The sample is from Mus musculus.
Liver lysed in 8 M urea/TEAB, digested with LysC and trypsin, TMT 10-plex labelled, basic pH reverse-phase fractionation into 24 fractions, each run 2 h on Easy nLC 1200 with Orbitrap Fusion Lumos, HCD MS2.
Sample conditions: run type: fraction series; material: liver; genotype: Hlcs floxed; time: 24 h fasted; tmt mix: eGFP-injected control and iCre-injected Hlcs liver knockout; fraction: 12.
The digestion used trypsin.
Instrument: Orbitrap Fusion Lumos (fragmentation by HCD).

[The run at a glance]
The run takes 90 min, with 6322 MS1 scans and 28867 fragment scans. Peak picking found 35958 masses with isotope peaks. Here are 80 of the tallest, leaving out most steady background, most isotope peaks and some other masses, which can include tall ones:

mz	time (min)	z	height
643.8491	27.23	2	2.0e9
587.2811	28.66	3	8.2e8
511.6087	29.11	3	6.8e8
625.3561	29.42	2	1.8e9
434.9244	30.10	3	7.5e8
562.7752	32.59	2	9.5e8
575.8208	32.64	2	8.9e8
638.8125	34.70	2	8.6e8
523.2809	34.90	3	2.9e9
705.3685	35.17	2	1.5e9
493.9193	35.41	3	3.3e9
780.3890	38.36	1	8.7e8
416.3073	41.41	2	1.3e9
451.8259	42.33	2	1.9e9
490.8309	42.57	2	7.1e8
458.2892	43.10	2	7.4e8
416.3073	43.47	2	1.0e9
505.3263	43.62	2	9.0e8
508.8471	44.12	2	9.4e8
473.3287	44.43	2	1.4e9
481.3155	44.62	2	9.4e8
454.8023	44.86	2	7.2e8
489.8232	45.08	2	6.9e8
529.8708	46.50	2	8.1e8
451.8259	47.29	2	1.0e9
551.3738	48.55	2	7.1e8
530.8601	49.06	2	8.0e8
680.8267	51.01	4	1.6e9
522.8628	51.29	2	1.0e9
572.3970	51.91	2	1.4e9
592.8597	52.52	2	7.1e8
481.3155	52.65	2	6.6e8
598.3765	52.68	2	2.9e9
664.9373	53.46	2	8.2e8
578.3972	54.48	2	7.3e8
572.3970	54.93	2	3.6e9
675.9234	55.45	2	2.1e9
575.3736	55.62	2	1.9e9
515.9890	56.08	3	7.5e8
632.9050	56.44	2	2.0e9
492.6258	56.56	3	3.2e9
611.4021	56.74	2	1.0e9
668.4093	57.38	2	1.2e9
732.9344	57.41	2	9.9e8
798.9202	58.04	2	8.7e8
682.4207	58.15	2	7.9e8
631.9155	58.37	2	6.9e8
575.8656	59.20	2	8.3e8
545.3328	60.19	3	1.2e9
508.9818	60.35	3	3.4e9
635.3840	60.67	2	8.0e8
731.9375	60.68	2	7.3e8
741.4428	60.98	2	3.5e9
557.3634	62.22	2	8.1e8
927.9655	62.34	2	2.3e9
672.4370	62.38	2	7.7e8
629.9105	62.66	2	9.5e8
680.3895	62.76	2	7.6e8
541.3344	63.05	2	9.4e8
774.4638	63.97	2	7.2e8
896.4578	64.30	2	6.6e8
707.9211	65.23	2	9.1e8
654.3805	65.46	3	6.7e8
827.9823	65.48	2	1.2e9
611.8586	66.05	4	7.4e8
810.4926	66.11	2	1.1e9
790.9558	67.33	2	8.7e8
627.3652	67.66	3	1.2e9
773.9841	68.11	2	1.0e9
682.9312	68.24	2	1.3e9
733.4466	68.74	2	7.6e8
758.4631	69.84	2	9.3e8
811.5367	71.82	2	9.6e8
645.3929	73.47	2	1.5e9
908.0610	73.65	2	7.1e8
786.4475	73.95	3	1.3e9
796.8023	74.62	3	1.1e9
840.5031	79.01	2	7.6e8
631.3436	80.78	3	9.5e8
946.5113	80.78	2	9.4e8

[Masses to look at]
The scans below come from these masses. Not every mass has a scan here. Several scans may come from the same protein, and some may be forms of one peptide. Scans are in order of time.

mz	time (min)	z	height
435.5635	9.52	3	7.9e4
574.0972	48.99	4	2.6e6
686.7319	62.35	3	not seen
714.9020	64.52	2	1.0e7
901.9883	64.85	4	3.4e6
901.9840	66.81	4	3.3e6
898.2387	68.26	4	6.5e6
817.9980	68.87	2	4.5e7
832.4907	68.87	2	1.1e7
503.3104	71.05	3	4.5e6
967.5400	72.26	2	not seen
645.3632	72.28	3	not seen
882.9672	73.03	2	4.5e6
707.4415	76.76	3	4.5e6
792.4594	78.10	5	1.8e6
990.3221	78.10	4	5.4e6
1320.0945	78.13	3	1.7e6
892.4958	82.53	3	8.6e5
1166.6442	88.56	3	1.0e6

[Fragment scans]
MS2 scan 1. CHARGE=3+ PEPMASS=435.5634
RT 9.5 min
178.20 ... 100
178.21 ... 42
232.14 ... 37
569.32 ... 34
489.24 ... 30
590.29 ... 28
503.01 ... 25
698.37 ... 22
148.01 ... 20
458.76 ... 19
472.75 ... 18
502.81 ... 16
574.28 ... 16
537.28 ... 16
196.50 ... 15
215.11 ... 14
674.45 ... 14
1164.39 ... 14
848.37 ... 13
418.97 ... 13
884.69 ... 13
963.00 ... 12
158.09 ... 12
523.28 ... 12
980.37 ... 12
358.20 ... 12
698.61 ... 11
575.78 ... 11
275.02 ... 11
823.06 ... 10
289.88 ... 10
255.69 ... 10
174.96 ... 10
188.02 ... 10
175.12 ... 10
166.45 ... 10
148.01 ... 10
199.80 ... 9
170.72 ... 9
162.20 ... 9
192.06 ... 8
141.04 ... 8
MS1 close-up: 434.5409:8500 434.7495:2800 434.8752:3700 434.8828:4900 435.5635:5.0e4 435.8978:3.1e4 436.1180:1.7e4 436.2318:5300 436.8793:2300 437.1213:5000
Best match: [+229.1629]-AREETGAEGR
ID confidence: 90%
Explained peaks:
175.12 y1+
232.14 y2+
489.24 y5+
590.29 y6+
848.37 y8+
358.20 b4++
472.75 b7++
537.28 b8++
158.09 y1-NH3+
215.11 y2-NH3+
569.32 b3-NH3+
698.37 b4-NH3+

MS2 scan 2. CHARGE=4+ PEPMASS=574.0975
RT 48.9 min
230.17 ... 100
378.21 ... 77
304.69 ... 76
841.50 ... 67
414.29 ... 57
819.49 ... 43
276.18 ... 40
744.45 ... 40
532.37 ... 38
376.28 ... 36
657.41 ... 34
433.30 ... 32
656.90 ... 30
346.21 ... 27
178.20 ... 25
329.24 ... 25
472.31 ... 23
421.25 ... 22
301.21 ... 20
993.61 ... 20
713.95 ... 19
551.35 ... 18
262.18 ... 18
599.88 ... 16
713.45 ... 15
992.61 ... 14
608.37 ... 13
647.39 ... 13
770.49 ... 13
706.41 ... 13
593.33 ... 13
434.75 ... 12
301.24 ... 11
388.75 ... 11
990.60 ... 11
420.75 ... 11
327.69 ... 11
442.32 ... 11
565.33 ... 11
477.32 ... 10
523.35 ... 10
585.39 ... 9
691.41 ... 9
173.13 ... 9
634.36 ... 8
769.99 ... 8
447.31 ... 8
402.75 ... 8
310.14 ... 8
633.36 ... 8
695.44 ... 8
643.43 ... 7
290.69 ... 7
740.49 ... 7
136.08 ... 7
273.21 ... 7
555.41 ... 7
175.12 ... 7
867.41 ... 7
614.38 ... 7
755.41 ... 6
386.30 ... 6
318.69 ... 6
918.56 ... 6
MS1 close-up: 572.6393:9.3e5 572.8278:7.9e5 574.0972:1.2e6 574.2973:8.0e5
Best match: [+229.1629]-ALHGM[+15.9949]LINK[+229.1629]PPDVGK[+229.1629]
ID confidence: 99%
Explained peaks:
376.28 y1+
433.30 y2+
532.37 y3+
647.39 y4+
744.45 y5+
841.50 y6+
421.25 y6++
599.88 y7++
656.90 y8++
713.45 y9++
769.99 y10++
301.21 b1+
414.29 b2+
551.35 b3+
276.18 b3++
608.37 b4+
304.69 b4++
755.41 b5+
378.21 b5++
434.75 b6++
691.41 b5-CH4SO+
273.21 a1+
386.30 a2+
523.35 a3+
310.14 internal PPD
472.31 internal NK[+229.1629]
585.39 internal INK[+229.1629]
230.17 intact tag
657.41 y8++ isotope
713.95 y9++ isotope
770.49 y10++ isotope

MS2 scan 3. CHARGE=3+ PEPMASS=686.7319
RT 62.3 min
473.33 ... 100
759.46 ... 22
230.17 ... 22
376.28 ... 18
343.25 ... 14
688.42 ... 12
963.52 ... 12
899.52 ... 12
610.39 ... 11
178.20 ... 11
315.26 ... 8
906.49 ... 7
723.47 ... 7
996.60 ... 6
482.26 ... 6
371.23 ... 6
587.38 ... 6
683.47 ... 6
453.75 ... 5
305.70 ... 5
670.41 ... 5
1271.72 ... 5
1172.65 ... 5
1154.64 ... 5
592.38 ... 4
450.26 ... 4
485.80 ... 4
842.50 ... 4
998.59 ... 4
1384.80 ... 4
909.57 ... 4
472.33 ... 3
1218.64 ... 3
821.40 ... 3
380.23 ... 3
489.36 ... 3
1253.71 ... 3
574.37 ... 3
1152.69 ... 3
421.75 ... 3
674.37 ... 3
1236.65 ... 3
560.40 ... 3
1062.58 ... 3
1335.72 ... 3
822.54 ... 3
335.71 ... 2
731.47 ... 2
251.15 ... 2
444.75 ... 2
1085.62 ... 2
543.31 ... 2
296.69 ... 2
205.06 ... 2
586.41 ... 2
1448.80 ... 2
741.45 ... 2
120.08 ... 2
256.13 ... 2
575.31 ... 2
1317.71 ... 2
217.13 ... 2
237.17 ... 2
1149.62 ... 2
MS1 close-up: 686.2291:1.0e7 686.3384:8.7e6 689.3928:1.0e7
Best match: [+229.1629]-LPFTAM[+15.9949]GVSSVIHPK[+229.1629]
ID confidence: 99%
Explained peaks:
376.28 y1+
473.33 y2+
237.17 y2++
610.39 y3+
305.70 y3++
723.47 y4+
822.54 y5+
909.57 y6+
996.60 y7+
1152.69 y9+
343.25 b1+
587.38 b3+
688.42 b4+
759.46 b5+
906.49 b6+
963.52 b7+
1062.58 b8+
1149.62 b9+
1236.65 b10+
1335.72 b11+
1448.80 b12+
592.38 y3-H2O+
670.41 b4-H2O+
741.45 b5-H2O+
842.50 b6-CH4SO+
899.52 b7-CH4SO+
998.59 b8-CH4SO+
1085.62 b9-CH4SO+
1172.65 b10-CH4SO+
1218.64 b10-H2O+
1271.72 b11-CH4SO+
1317.71 b11-H2O+
1384.80 b12-CH4SO+
315.26 a1+
731.47 a5+
205.06 internal M[+15.9949]G
251.15 internal IH
120.08 imm. F
230.17 intact tag

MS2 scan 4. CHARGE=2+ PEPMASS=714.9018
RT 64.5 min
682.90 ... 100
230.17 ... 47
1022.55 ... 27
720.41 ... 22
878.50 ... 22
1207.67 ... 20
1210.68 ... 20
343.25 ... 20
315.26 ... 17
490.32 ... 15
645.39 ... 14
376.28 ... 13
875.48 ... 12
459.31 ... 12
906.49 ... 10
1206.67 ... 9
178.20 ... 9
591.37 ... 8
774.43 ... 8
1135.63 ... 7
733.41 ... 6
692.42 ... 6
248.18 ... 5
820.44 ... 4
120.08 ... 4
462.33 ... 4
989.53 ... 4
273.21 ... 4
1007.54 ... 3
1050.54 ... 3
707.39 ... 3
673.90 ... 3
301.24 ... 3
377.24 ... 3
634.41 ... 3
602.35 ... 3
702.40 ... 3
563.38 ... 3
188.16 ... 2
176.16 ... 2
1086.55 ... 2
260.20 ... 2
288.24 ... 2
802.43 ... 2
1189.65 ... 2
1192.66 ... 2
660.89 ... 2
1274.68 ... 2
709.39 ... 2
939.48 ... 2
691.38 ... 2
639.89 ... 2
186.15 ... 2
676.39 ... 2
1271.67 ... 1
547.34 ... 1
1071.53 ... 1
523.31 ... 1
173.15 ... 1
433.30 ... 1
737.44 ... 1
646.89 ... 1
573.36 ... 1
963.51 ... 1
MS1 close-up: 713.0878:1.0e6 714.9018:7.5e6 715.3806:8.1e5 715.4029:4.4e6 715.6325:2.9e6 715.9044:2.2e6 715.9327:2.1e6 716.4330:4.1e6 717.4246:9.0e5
Best match: [+229.1629]-IFTEWM[+15.9949]K[+229.1629]
ID confidence: 99%
Explained peaks:
376.28 y1+
523.31 y2+
709.39 y3+
939.48 y5+
1086.55 y6+
343.25 b1+
490.32 b2+
591.37 b3+
720.41 b4+
906.49 b5+
459.31 y2-CH4SO+
645.39 y3-CH4SO+
691.38 y3-H2O+
774.43 y4-CH4SO+
875.48 y5-CH4SO+
1022.55 y6-CH4SO+
573.36 b3-H2O+
702.40 b4-H2O+
989.53 b6-CH4SO+
315.26 a1+
462.33 a2+
563.38 a3+
692.42 a4+
878.50 a5+
682.90 precursor-CH4SO++
120.08 imm. F
230.17 intact tag

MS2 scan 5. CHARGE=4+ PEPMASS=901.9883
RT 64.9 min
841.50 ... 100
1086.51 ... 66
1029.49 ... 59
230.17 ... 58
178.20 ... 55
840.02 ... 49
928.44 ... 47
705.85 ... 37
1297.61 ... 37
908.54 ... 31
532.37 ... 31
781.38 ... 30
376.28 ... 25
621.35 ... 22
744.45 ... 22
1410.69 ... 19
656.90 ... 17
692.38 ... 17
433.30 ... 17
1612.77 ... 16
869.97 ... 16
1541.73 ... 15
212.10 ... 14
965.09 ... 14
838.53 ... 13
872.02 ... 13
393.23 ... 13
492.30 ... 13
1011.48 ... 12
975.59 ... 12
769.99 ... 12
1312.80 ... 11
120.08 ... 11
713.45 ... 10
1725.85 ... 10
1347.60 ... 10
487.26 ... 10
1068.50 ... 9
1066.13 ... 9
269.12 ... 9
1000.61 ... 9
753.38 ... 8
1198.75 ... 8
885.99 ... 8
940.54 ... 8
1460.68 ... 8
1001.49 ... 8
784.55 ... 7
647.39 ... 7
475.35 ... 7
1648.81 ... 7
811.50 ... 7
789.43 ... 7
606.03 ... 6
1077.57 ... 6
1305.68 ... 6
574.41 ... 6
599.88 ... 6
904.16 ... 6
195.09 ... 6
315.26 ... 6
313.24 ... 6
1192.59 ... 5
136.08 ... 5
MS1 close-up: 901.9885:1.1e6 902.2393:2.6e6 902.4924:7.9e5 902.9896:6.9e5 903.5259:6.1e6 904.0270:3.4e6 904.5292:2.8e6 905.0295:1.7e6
Compared with scan 2, the neutral mass is about 1311.56 Da heavier. The peaks in common include that scan's y3+, y4+, y5+, y6+, y7++, y8++, y9++ and y10++. Shifted by that mass: scan 2's b1+ to 1612.77 (b12+ here), b2+ to 1725.85 (b13+ here).
Best match: [+229.1629]-YVEC[+57.0215]FTGPNIMALHGM[+15.9949]LINK[+229.1629]PPDVGK[+229.1629]
ID confidence: 99%
Explained peaks:
376.28 y1+
433.30 y2+
532.37 y3+
647.39 y4+
744.45 y5+
841.50 y6+
1198.75 y7+
599.88 y7++
1312.80 y8+
656.90 y8++
713.45 y9++
769.99 y10++
872.02 y12++
940.54 y13++
393.23 b1+
492.30 b2+
621.35 b3+
781.38 b4+
928.44 b5+
1029.49 b6+
1086.51 b7+
1297.61 b9+
1410.69 b10+
1541.73 b11+
1612.77 b12+
1725.85 b13+
840.02 y12-CH4SO++
908.54 y13-CH4SO++
1011.48 b6-H2O+
1068.50 b7-H2O+
753.38 a4+
1001.49 a6+
885.99 precursor-CH4SO++++
195.09 internal HG
212.10 internal PN
269.12 internal GPN
120.08 imm. F
136.08 imm. Y
230.17 intact tag

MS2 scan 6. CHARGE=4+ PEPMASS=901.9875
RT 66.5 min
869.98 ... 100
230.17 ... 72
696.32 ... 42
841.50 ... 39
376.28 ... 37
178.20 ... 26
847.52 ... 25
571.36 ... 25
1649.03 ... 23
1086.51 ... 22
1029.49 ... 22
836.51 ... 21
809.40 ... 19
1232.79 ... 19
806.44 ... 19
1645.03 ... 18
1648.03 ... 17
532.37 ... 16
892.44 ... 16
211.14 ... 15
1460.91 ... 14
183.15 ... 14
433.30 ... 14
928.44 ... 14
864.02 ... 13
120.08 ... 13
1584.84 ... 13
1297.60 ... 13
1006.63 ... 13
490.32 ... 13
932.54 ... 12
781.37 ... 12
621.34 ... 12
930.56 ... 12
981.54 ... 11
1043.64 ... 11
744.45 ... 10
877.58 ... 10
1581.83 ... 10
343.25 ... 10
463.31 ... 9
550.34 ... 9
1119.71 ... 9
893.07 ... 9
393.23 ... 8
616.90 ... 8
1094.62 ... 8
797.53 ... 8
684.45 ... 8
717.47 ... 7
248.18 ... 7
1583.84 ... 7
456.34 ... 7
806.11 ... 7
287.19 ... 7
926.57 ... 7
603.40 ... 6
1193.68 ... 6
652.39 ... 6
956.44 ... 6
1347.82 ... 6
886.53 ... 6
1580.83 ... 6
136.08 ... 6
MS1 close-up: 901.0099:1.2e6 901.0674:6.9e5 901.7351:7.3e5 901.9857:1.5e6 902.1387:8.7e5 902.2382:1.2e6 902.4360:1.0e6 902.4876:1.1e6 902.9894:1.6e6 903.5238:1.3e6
Same precursor as scan 5, but 2 min later. A modification may sit on another residue here, which would move the fragments between the two sites. The peaks in common include scan 5's b6+, b7+, b9+, y1+, y2+, y3+, y5+ and y6+.
Best match: [+229.1629]-YVEC[+57.0215]FTGPNIM[+15.9949]ALHGMLINK[+229.1629]PPDVGK[+229.1629]
ID confidence: 98%
Explained peaks:
376.28 y1+
433.30 y2+
532.37 y3+
744.45 y5+
841.50 y6+
864.02 y12++
932.54 y13++
393.23 b1+
621.34 b3+
781.37 b4+
928.44 b5+
1029.49 b6+
1086.51 b7+
1297.60 b9+
120.08 imm. F
136.08 imm. Y
230.17 intact tag

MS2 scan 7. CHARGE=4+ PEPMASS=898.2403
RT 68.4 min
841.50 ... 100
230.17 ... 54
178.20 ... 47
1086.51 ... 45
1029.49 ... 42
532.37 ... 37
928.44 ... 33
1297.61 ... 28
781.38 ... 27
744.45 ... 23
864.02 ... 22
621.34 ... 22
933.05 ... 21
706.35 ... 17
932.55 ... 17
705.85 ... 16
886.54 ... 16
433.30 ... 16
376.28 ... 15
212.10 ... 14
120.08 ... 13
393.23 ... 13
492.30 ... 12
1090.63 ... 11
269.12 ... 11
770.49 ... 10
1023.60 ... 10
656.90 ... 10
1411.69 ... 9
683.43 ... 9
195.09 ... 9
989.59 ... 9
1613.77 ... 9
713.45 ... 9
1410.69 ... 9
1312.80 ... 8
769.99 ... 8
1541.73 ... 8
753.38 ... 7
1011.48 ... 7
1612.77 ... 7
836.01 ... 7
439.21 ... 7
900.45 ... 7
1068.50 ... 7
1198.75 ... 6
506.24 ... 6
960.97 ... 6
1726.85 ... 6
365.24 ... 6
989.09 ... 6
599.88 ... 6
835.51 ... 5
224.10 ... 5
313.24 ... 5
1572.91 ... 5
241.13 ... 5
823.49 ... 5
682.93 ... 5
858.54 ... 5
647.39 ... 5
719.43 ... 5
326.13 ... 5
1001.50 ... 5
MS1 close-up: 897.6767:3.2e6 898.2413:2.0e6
Best match: [+229.1629]-YVEC[+57.0215]FTGPNIMALHGMLINK[+229.1629]PPDVGK[+229.1629] via the M+1 peak
ID confidence: 99%
Explained peaks:
376.28 y1+
433.30 y2+
532.37 y3+
647.39 y4+
744.45 y5+
841.50 y6+
1198.75 y7+
599.88 y7++
1312.80 y8+
656.90 y8++
713.45 y9++
769.99 y10++
835.51 y11++
864.02 y12++
932.55 y13++
989.09 y14++
393.23 b1+
492.30 b2+
621.34 b3+
781.38 b4+
928.44 b5+
1029.49 b6+
1086.51 b7+
1297.61 b9+
1410.69 b10+
1541.73 b11+
1612.77 b12+
823.49 y6-H2O+
1011.48 b6-H2O+
1068.50 b7-H2O+
365.24 a1+
753.38 a4+
900.45 a5+
1001.50 a6+
195.09 internal HG
212.10 internal PN
269.12 internal GPN
326.13 internal HGM
439.21 internal LHGM
120.08 imm. F
230.17 intact tag
770.49 y10++ isotope
836.01 y11++ isotope
933.05 y13++ isotope
989.59 y14++ isotope
1411.69 b10+ isotope
1613.77 b12+ isotope

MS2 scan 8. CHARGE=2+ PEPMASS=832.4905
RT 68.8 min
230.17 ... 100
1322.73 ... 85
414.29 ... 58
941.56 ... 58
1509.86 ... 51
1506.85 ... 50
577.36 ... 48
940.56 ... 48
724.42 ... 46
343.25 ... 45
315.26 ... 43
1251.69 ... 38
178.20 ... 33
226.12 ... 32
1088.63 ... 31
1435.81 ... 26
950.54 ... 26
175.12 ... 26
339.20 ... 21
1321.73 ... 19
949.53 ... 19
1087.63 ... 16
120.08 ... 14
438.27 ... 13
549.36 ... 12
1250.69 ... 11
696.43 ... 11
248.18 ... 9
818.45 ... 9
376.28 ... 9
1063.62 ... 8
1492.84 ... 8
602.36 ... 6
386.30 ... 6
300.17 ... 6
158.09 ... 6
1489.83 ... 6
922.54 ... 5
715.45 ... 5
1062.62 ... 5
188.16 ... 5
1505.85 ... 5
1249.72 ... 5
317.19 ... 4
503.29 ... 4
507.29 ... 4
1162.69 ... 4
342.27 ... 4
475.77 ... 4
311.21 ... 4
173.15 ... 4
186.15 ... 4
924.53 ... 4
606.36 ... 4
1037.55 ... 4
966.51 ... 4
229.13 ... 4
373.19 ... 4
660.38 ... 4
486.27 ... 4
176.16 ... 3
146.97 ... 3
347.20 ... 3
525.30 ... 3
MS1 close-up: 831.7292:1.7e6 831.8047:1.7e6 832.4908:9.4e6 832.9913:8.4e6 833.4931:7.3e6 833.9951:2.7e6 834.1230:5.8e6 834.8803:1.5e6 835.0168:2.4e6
Best match: [+229.1629]-IAYFPQIVSVAAR
ID confidence: 99%
Explained peaks:
175.12 y1+
317.19 y3+
503.29 y5+
602.36 y6+
715.45 y7+
940.56 y9+
1087.63 y10+
1250.69 y11+
1321.73 y12+
343.25 b1+
414.29 b2+
577.36 b3+
724.42 b4+
949.53 b6+
1062.62 b7+
158.09 y1-NH3+
229.13 y2-NH3+
300.17 y3-NH3+
486.27 y5-NH3+
922.54 y9-H2O+
315.26 a1+
386.30 a2+
549.36 a3+
696.43 a4+
339.20 internal PQI
373.19 internal FPQ
438.27 internal PQIV
525.30 internal PQIVS
120.08 imm. F
230.17 intact tag

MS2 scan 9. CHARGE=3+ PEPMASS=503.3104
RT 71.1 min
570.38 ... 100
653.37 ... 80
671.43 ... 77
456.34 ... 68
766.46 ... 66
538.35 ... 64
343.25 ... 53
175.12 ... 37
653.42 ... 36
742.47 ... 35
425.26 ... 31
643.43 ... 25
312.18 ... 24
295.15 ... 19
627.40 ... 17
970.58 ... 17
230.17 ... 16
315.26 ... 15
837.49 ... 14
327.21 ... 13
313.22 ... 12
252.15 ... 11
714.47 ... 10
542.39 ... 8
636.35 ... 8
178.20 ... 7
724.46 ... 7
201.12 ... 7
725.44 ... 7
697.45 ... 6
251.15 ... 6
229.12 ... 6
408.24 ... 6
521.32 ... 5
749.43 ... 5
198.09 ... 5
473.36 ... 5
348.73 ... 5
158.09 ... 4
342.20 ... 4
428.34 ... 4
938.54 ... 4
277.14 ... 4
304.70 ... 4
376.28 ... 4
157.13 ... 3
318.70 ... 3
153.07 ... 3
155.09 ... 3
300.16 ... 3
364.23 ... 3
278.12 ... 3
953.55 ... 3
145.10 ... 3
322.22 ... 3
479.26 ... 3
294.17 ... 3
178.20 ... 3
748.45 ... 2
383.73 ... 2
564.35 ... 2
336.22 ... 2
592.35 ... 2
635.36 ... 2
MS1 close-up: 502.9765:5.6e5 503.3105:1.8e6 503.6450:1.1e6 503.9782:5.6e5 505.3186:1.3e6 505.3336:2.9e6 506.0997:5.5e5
Best match: [+229.1629]-ILNTALDLLHR
ID confidence: 99%
Explained peaks:
175.12 y1+
312.18 y2+
425.26 y3+
538.35 y4+
653.37 y5+
766.46 y6+
383.73 y6++
837.49 y7+
938.54 y8+
343.25 b1+
456.34 b2+
570.38 b3+
671.43 b4+
742.47 b5+
970.58 b7+
158.09 y1-NH3+
294.17 y2-H2O+
295.15 y2-NH3+
408.24 y3-NH3+
521.32 y4-NH3+
635.36 y5-H2O+
636.35 y5-NH3+
748.45 y6-H2O+
749.43 y6-NH3+
653.42 b4-H2O+
724.46 b5-H2O+
725.44 b5-NH3+
953.55 b7-NH3+
315.26 a1+
428.34 a2+
542.39 a3+
643.43 a4+
714.47 a5+
201.12 internal LD-CO
229.12 internal LD
251.15 internal LH
300.16 internal ALD
342.20 internal LDL
364.23 internal LLH
479.26 internal DLLH
230.17 intact tag

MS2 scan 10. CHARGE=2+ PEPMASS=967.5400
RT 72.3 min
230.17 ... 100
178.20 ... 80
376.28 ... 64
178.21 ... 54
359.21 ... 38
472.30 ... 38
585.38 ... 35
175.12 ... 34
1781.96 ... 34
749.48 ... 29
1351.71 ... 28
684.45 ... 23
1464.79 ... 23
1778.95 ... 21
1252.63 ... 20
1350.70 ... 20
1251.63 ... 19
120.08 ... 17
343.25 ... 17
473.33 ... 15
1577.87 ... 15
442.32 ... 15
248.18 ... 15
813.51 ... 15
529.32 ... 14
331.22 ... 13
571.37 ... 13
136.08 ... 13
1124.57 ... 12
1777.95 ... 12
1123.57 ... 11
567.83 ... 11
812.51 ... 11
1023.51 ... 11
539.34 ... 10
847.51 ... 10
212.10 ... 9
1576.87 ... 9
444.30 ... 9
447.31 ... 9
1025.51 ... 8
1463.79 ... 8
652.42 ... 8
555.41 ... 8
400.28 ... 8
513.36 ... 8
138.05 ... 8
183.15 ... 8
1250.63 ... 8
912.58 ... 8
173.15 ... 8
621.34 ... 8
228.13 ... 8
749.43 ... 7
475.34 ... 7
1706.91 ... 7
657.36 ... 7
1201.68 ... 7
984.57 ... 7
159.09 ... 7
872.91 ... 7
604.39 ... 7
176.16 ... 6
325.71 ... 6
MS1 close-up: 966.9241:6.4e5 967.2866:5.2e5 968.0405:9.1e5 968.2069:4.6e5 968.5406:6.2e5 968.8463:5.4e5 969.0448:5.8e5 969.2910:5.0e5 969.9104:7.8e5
Best match: [+229.1629]-ELLVQVC[+57.0215]QFSNVLR
ID confidence: 99%
Explained peaks:
175.12 y1+
1023.51 y8+
1250.63 y10+
359.21 b1+
472.30 b2+
585.38 b3+
684.45 b4+
812.51 b5+
331.22 a1+
444.30 a2+
120.08 imm. F
230.17 intact tag

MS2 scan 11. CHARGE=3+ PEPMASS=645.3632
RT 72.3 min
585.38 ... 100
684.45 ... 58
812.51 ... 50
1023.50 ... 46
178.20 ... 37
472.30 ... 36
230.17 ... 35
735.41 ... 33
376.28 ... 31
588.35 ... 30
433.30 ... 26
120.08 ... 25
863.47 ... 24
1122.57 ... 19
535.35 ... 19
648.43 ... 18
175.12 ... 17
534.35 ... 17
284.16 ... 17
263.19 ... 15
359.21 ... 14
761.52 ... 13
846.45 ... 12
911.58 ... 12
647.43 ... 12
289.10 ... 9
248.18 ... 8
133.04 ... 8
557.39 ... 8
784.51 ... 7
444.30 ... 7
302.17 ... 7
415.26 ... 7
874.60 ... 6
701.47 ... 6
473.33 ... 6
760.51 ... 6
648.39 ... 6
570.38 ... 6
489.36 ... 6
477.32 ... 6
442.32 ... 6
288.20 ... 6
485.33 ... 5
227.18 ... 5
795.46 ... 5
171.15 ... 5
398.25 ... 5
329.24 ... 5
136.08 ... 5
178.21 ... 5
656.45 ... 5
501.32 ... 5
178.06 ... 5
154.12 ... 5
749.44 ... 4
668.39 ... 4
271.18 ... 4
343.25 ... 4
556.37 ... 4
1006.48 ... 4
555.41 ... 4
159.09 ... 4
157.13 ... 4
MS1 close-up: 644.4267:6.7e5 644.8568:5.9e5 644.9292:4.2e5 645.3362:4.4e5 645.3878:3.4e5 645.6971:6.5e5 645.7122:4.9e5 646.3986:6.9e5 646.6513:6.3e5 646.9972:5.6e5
The same neutral mass as scan 10, at another charge and at about the same time. Shared peaks include that scan's b1+, b2+, b3+, b4+, b5+, y1+ and y8+.
Best match: [+229.1629]-ELLVQVC[+57.0215]QFSNVLR
ID confidence: 99%
Explained peaks:
175.12 y1+
288.20 y2+
501.32 y4+
588.35 y5+
735.41 y6+
863.47 y7+
1023.50 y8+
1122.57 y9+
359.21 b1+
472.30 b2+
585.38 b3+
684.45 b4+
812.51 b5+
911.58 b6+
271.18 y2-NH3+
846.45 y7-NH3+
1006.48 y8-NH3+
444.30 a2+
557.39 a3+
656.45 a4+
784.51 a5+
227.18 internal LL
289.10 internal C[+57.0215]Q
120.08 imm. F
133.04 imm. C(cam)
230.17 intact tag

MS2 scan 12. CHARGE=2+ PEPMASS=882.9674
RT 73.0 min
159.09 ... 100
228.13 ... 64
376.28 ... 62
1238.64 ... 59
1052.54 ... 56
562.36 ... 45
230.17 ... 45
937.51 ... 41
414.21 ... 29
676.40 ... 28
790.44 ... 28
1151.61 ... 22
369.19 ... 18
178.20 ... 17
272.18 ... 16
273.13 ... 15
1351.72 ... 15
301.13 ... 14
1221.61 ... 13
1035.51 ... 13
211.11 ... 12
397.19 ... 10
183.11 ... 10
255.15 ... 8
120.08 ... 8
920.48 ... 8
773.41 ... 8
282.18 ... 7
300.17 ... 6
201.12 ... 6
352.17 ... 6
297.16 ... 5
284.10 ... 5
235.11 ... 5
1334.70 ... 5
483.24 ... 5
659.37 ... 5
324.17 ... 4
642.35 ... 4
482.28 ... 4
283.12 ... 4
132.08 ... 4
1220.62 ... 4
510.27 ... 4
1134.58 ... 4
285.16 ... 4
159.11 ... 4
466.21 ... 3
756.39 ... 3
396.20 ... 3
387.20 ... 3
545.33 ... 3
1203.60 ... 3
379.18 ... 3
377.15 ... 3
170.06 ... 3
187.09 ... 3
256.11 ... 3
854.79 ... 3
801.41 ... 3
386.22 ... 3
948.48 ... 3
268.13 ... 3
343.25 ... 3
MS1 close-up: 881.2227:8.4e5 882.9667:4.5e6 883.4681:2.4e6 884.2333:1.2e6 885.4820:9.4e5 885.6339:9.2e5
Best match: LNWLSVDFNNWK[+229.1629]
ID confidence: 99%
Explained peaks:
376.28 y1+
562.36 y2+
676.40 y3+
790.44 y4+
937.51 y5+
1052.54 y6+
1151.61 y7+
1238.64 y8+
1351.72 y9+
228.13 b2+
414.21 b3+
545.33 y2-NH3+
659.37 y3-NH3+
773.41 y4-NH3+
920.48 y5-NH3+
1035.51 y6-NH3+
1134.58 y7-NH3+
1220.62 y8-H2O+
1221.61 y8-NH3+
1334.70 y9-NH3+
211.11 b2-NH3+
396.20 b3-H2O+
397.19 b3-NH3+
510.27 b4-NH3+
386.22 a3+
183.11 internal LS-H2O
201.12 internal LS
272.18 internal WL-CO
273.13 internal NW-CO
300.17 internal WL
301.13 internal NW
369.19 internal WLS-H2O
377.15 internal DFN
387.20 internal WLS
120.08 imm. F
159.09 imm. W
230.17 intact tag

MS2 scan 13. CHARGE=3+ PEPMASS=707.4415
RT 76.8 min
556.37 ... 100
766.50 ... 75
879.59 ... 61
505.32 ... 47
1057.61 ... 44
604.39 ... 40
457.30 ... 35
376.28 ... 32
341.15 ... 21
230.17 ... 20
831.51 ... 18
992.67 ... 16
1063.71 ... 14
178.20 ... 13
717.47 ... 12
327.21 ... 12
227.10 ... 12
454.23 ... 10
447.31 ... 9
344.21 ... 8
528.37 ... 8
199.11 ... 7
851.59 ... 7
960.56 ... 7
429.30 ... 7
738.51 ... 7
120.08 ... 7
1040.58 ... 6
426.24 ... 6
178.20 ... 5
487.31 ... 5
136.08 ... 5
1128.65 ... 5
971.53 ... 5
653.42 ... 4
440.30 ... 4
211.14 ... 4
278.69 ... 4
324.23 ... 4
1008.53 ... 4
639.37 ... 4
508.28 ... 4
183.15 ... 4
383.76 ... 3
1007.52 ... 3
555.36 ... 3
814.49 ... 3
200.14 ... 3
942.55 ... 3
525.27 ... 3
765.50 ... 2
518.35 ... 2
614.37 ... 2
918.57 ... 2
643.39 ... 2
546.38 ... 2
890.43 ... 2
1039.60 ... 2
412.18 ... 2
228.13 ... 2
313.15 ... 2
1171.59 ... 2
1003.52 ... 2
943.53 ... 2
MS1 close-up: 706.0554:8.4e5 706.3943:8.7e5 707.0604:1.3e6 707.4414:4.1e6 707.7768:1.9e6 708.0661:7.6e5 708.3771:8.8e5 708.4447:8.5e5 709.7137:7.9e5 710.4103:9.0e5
Best match: [+229.1629]-NLVPLLLAPENLVEK[+229.1629]
ID confidence: 99%
Explained peaks:
376.28 y1+
505.32 y2+
604.39 y3+
717.47 y4+
831.51 y5+
960.56 y6+
1057.61 y7+
1128.65 y8+
344.21 b1+
457.30 b2+
556.37 b3+
653.42 b4+
766.50 b5+
879.59 b6+
992.67 b7+
1063.71 b8+
487.31 y2-H2O+
814.49 y5-NH3+
942.55 y6-H2O+
943.53 y6-NH3+
1039.60 y7-H2O+
1040.58 y7-NH3+
429.30 a2+
528.37 a3+
738.51 a5+
851.59 a6+
183.15 internal PL-CO
199.11 internal PE-CO
200.14 internal NL-CO
211.14 internal PL
227.10 internal PE
228.13 internal NL
324.23 internal PLL
341.15 internal PEN
412.18 internal APEN
454.23 internal PENL
230.17 intact tag

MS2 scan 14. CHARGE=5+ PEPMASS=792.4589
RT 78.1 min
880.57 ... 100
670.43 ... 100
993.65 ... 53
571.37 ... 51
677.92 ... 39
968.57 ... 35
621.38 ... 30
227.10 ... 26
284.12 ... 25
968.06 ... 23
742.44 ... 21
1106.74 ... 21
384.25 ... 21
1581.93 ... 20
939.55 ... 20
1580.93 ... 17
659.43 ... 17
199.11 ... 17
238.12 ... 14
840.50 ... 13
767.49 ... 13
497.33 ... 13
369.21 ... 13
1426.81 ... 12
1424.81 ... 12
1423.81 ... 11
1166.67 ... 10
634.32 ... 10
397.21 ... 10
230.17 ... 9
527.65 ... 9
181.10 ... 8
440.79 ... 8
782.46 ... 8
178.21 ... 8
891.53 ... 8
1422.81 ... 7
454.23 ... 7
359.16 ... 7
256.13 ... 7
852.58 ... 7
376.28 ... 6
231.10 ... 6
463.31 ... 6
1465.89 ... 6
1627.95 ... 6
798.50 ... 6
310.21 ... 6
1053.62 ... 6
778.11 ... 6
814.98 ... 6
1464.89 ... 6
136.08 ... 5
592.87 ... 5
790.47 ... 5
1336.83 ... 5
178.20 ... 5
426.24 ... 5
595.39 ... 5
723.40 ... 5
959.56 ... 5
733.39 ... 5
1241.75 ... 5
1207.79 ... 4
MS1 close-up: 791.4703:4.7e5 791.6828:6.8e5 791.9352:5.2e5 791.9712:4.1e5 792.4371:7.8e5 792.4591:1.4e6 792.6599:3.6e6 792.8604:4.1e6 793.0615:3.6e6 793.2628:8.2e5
Best match: [+229.1629]-LLDVPILLTEQYPEGLGPTVPELGAQGIRPVSK[+229.1629]
ID confidence: 99%
Explained peaks:
376.28 y1+
463.31 y2+
659.43 y4+
310.21 y6+++
592.87 y9++
1241.75 y10+
621.38 y10++
677.92 y11++
742.44 y12++
1580.93 y13+
527.65 y13+++
840.50 y14++
939.55 y16++
968.06 y17++
571.37 b3+
670.43 b4+
767.49 b5+
880.57 b6+
993.65 b7+
1106.74 b8+
1207.79 b9+
1336.83 b10+
1464.89 b11+
1627.95 b12+
798.50 y5-NH3+
782.46 y13-NH3++
959.56 y17-NH3++
852.58 a6+
181.10 internal PT-H2O
199.11 internal PT
227.10 internal PE
231.10 internal TE
238.12 internal GPT-H2O
256.13 internal GPT
284.12 internal PEG
359.16 internal TEQ
369.21 internal LGPT
397.21 internal PEGL
454.23 internal PEGLG
136.08 imm. Y
230.17 intact tag
968.57 y17++ isotope
1465.89 b11+ isotope
1581.93 y13+ isotope

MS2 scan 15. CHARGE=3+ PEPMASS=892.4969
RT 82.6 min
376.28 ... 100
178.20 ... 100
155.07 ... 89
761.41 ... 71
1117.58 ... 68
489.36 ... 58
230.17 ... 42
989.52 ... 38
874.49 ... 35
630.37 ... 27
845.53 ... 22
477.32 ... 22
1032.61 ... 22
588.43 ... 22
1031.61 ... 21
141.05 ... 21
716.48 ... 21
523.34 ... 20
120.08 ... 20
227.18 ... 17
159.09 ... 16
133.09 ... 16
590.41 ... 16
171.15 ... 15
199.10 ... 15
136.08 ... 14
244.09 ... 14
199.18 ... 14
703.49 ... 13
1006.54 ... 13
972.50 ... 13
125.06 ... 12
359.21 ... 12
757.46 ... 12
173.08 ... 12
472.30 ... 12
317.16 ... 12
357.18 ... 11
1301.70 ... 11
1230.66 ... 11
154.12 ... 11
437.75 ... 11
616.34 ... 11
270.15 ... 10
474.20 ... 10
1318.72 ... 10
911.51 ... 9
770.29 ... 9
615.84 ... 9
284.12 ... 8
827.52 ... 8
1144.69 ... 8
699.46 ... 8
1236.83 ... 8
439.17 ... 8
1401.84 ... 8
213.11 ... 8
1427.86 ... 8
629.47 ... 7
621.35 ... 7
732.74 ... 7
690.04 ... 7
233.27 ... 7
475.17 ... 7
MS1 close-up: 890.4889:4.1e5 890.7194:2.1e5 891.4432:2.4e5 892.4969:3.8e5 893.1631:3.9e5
Best match: [+229.1629]-EIGTMIDQIAETLWEQVLK[+229.1629]
ID confidence: 99%
Explained peaks:
376.28 y1+
489.36 y2+
588.43 y3+
716.48 y4+
845.53 y5+
1031.61 y6+
1144.69 y7+
359.21 b1+
472.30 b2+
630.37 b4+
761.41 b5+
874.49 b6+
989.52 b7+
1117.58 b8+
1230.66 b9+
1301.70 b10+
699.46 y4-NH3+
827.52 y5-H2O+
244.09 internal DQ
357.18 internal IDQ
159.09 imm. W
230.17 intact tag
1032.61 y6+ isotope

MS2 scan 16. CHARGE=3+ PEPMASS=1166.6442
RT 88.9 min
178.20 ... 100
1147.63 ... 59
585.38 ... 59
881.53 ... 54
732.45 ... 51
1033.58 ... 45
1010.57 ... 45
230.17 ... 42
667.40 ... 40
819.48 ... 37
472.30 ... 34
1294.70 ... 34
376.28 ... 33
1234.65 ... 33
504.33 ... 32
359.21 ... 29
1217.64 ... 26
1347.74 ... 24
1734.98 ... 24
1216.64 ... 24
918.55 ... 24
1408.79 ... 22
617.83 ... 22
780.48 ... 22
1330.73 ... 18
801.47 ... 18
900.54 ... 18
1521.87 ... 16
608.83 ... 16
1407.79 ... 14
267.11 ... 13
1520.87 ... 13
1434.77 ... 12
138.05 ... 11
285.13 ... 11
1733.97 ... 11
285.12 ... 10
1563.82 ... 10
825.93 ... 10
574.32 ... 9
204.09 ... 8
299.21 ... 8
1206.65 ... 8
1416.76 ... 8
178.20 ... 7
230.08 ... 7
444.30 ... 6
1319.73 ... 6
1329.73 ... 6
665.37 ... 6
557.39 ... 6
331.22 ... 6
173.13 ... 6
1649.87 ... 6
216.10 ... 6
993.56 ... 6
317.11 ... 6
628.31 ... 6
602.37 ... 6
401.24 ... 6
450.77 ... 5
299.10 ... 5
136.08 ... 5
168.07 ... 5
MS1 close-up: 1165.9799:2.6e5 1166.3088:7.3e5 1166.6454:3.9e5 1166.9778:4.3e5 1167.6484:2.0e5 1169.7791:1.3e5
Best match: none found
Part of the spectrum fits: [+229.1629]-ELLFSVDNSISQSIGGVILFHETLYQK[+229.1629]/3 at m/z 1165.97, with y1+ 376.28, b2+ 472.30, y2+ 504.33, b3+ 585.38, y3+ 667.40, b4+ 732.45, y4+ 780.48, b5+ 819.48, y5+ 881.53, b6+ 918.55, y6+ 1010.57, b7+ 1033.58, b8+ 1147.63, b9+ 1234.65, y8+ 1294.70, b10+ 1347.74, y9+ 1407.79, b11+ 1434.77, y10+ 1520.87, b13+ 1649.87, y13+ 1733.97

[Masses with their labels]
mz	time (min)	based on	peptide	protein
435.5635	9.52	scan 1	[+229.1629]-AREETGAEGR	Acss2
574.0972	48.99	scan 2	[+229.1629]-ALHGM[+15.9949]LINK[+229.1629]PPDVGK[+229.1629]	Phyh
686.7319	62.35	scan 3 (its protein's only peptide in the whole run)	[+229.1629]-LPFTAM[+15.9949]GVSSVIHPK[+229.1629]	Cpox (rests on one peptide)
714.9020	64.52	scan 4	[+229.1629]-IFTEWM[+15.9949]K[+229.1629]	Acss2
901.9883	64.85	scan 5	[+229.1629]-YVEC[+57.0215]FTGPNIMALHGM[+15.9949]LINK[+229.1629]PPDVGK[+229.1629]	Phyh
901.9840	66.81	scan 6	[+229.1629]-YVEC[+57.0215]FTGPNIM[+15.9949]ALHGMLINK[+229.1629]PPDVGK[+229.1629]	Phyh
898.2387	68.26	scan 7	[+229.1629]-YVEC[+57.0215]FTGPNIMALHGMLINK[+229.1629]PPDVGK[+229.1629] via the M+1 peak	Phyh
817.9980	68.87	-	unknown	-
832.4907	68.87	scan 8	[+229.1629]-IAYFPQIVSVAAR	Isoc2a
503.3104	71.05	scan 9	[+229.1629]-ILNTALDLLHR	Isoc2a
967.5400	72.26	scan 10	[+229.1629]-ELLVQVC[+57.0215]QFSNVLR	Acss2
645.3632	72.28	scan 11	[+229.1629]-ELLVQVC[+57.0215]QFSNVLR	Acss2
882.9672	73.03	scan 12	LNWLSVDFNNWK[+229.1629]	Ptges3
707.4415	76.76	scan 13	[+229.1629]-NLVPLLLAPENLVEK[+229.1629]	Atl2
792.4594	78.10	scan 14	[+229.1629]-LLDVPILLTEQYPEGLGPTVPELGAQGIRPVSK[+229.1629]	Isoc2a
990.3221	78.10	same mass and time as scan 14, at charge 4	[+229.1629]-LLDVPILLTEQYPEGLGPTVPELGAQGIRPVSK[+229.1629]	Isoc2a
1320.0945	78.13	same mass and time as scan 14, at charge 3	[+229.1629]-LLDVPILLTEQYPEGLGPTVPELGAQGIRPVSK[+229.1629]	Isoc2a
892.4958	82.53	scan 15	[+229.1629]-EIGTMIDQIAETLWEQVLK[+229.1629]	Atl2
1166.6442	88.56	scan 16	unknown	-

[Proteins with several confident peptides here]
- Scans 1, 4, 10 and 11: 3 peptides of Acetyl-coenzyme A synthetase, cytoplasmic (Acss2, Q9QXG4). These scans cover residues 16-25, 91-97 and 140-153 of its 701 residues.
- Scans 2, 5, 6 and 7: 2 peptides of Phytanoyl-CoA dioxygenase, peroxisomal (Phyh, O35386). These scans cover residues 142-167 of its 338 residues.
- Scans 8, 9 and 14: 3 peptides of Isochorismatase domain-containing protein 2A (Isoc2a, P85094). These scans cover residues 31-43, 50-82 and 115-125 of its 206 residues.
- Scans 13 and 15: 2 peptides of Atlastin-2 (Atl2, Q6PA06). These scans cover residues 326-340 and 529-547 of its 583 residues.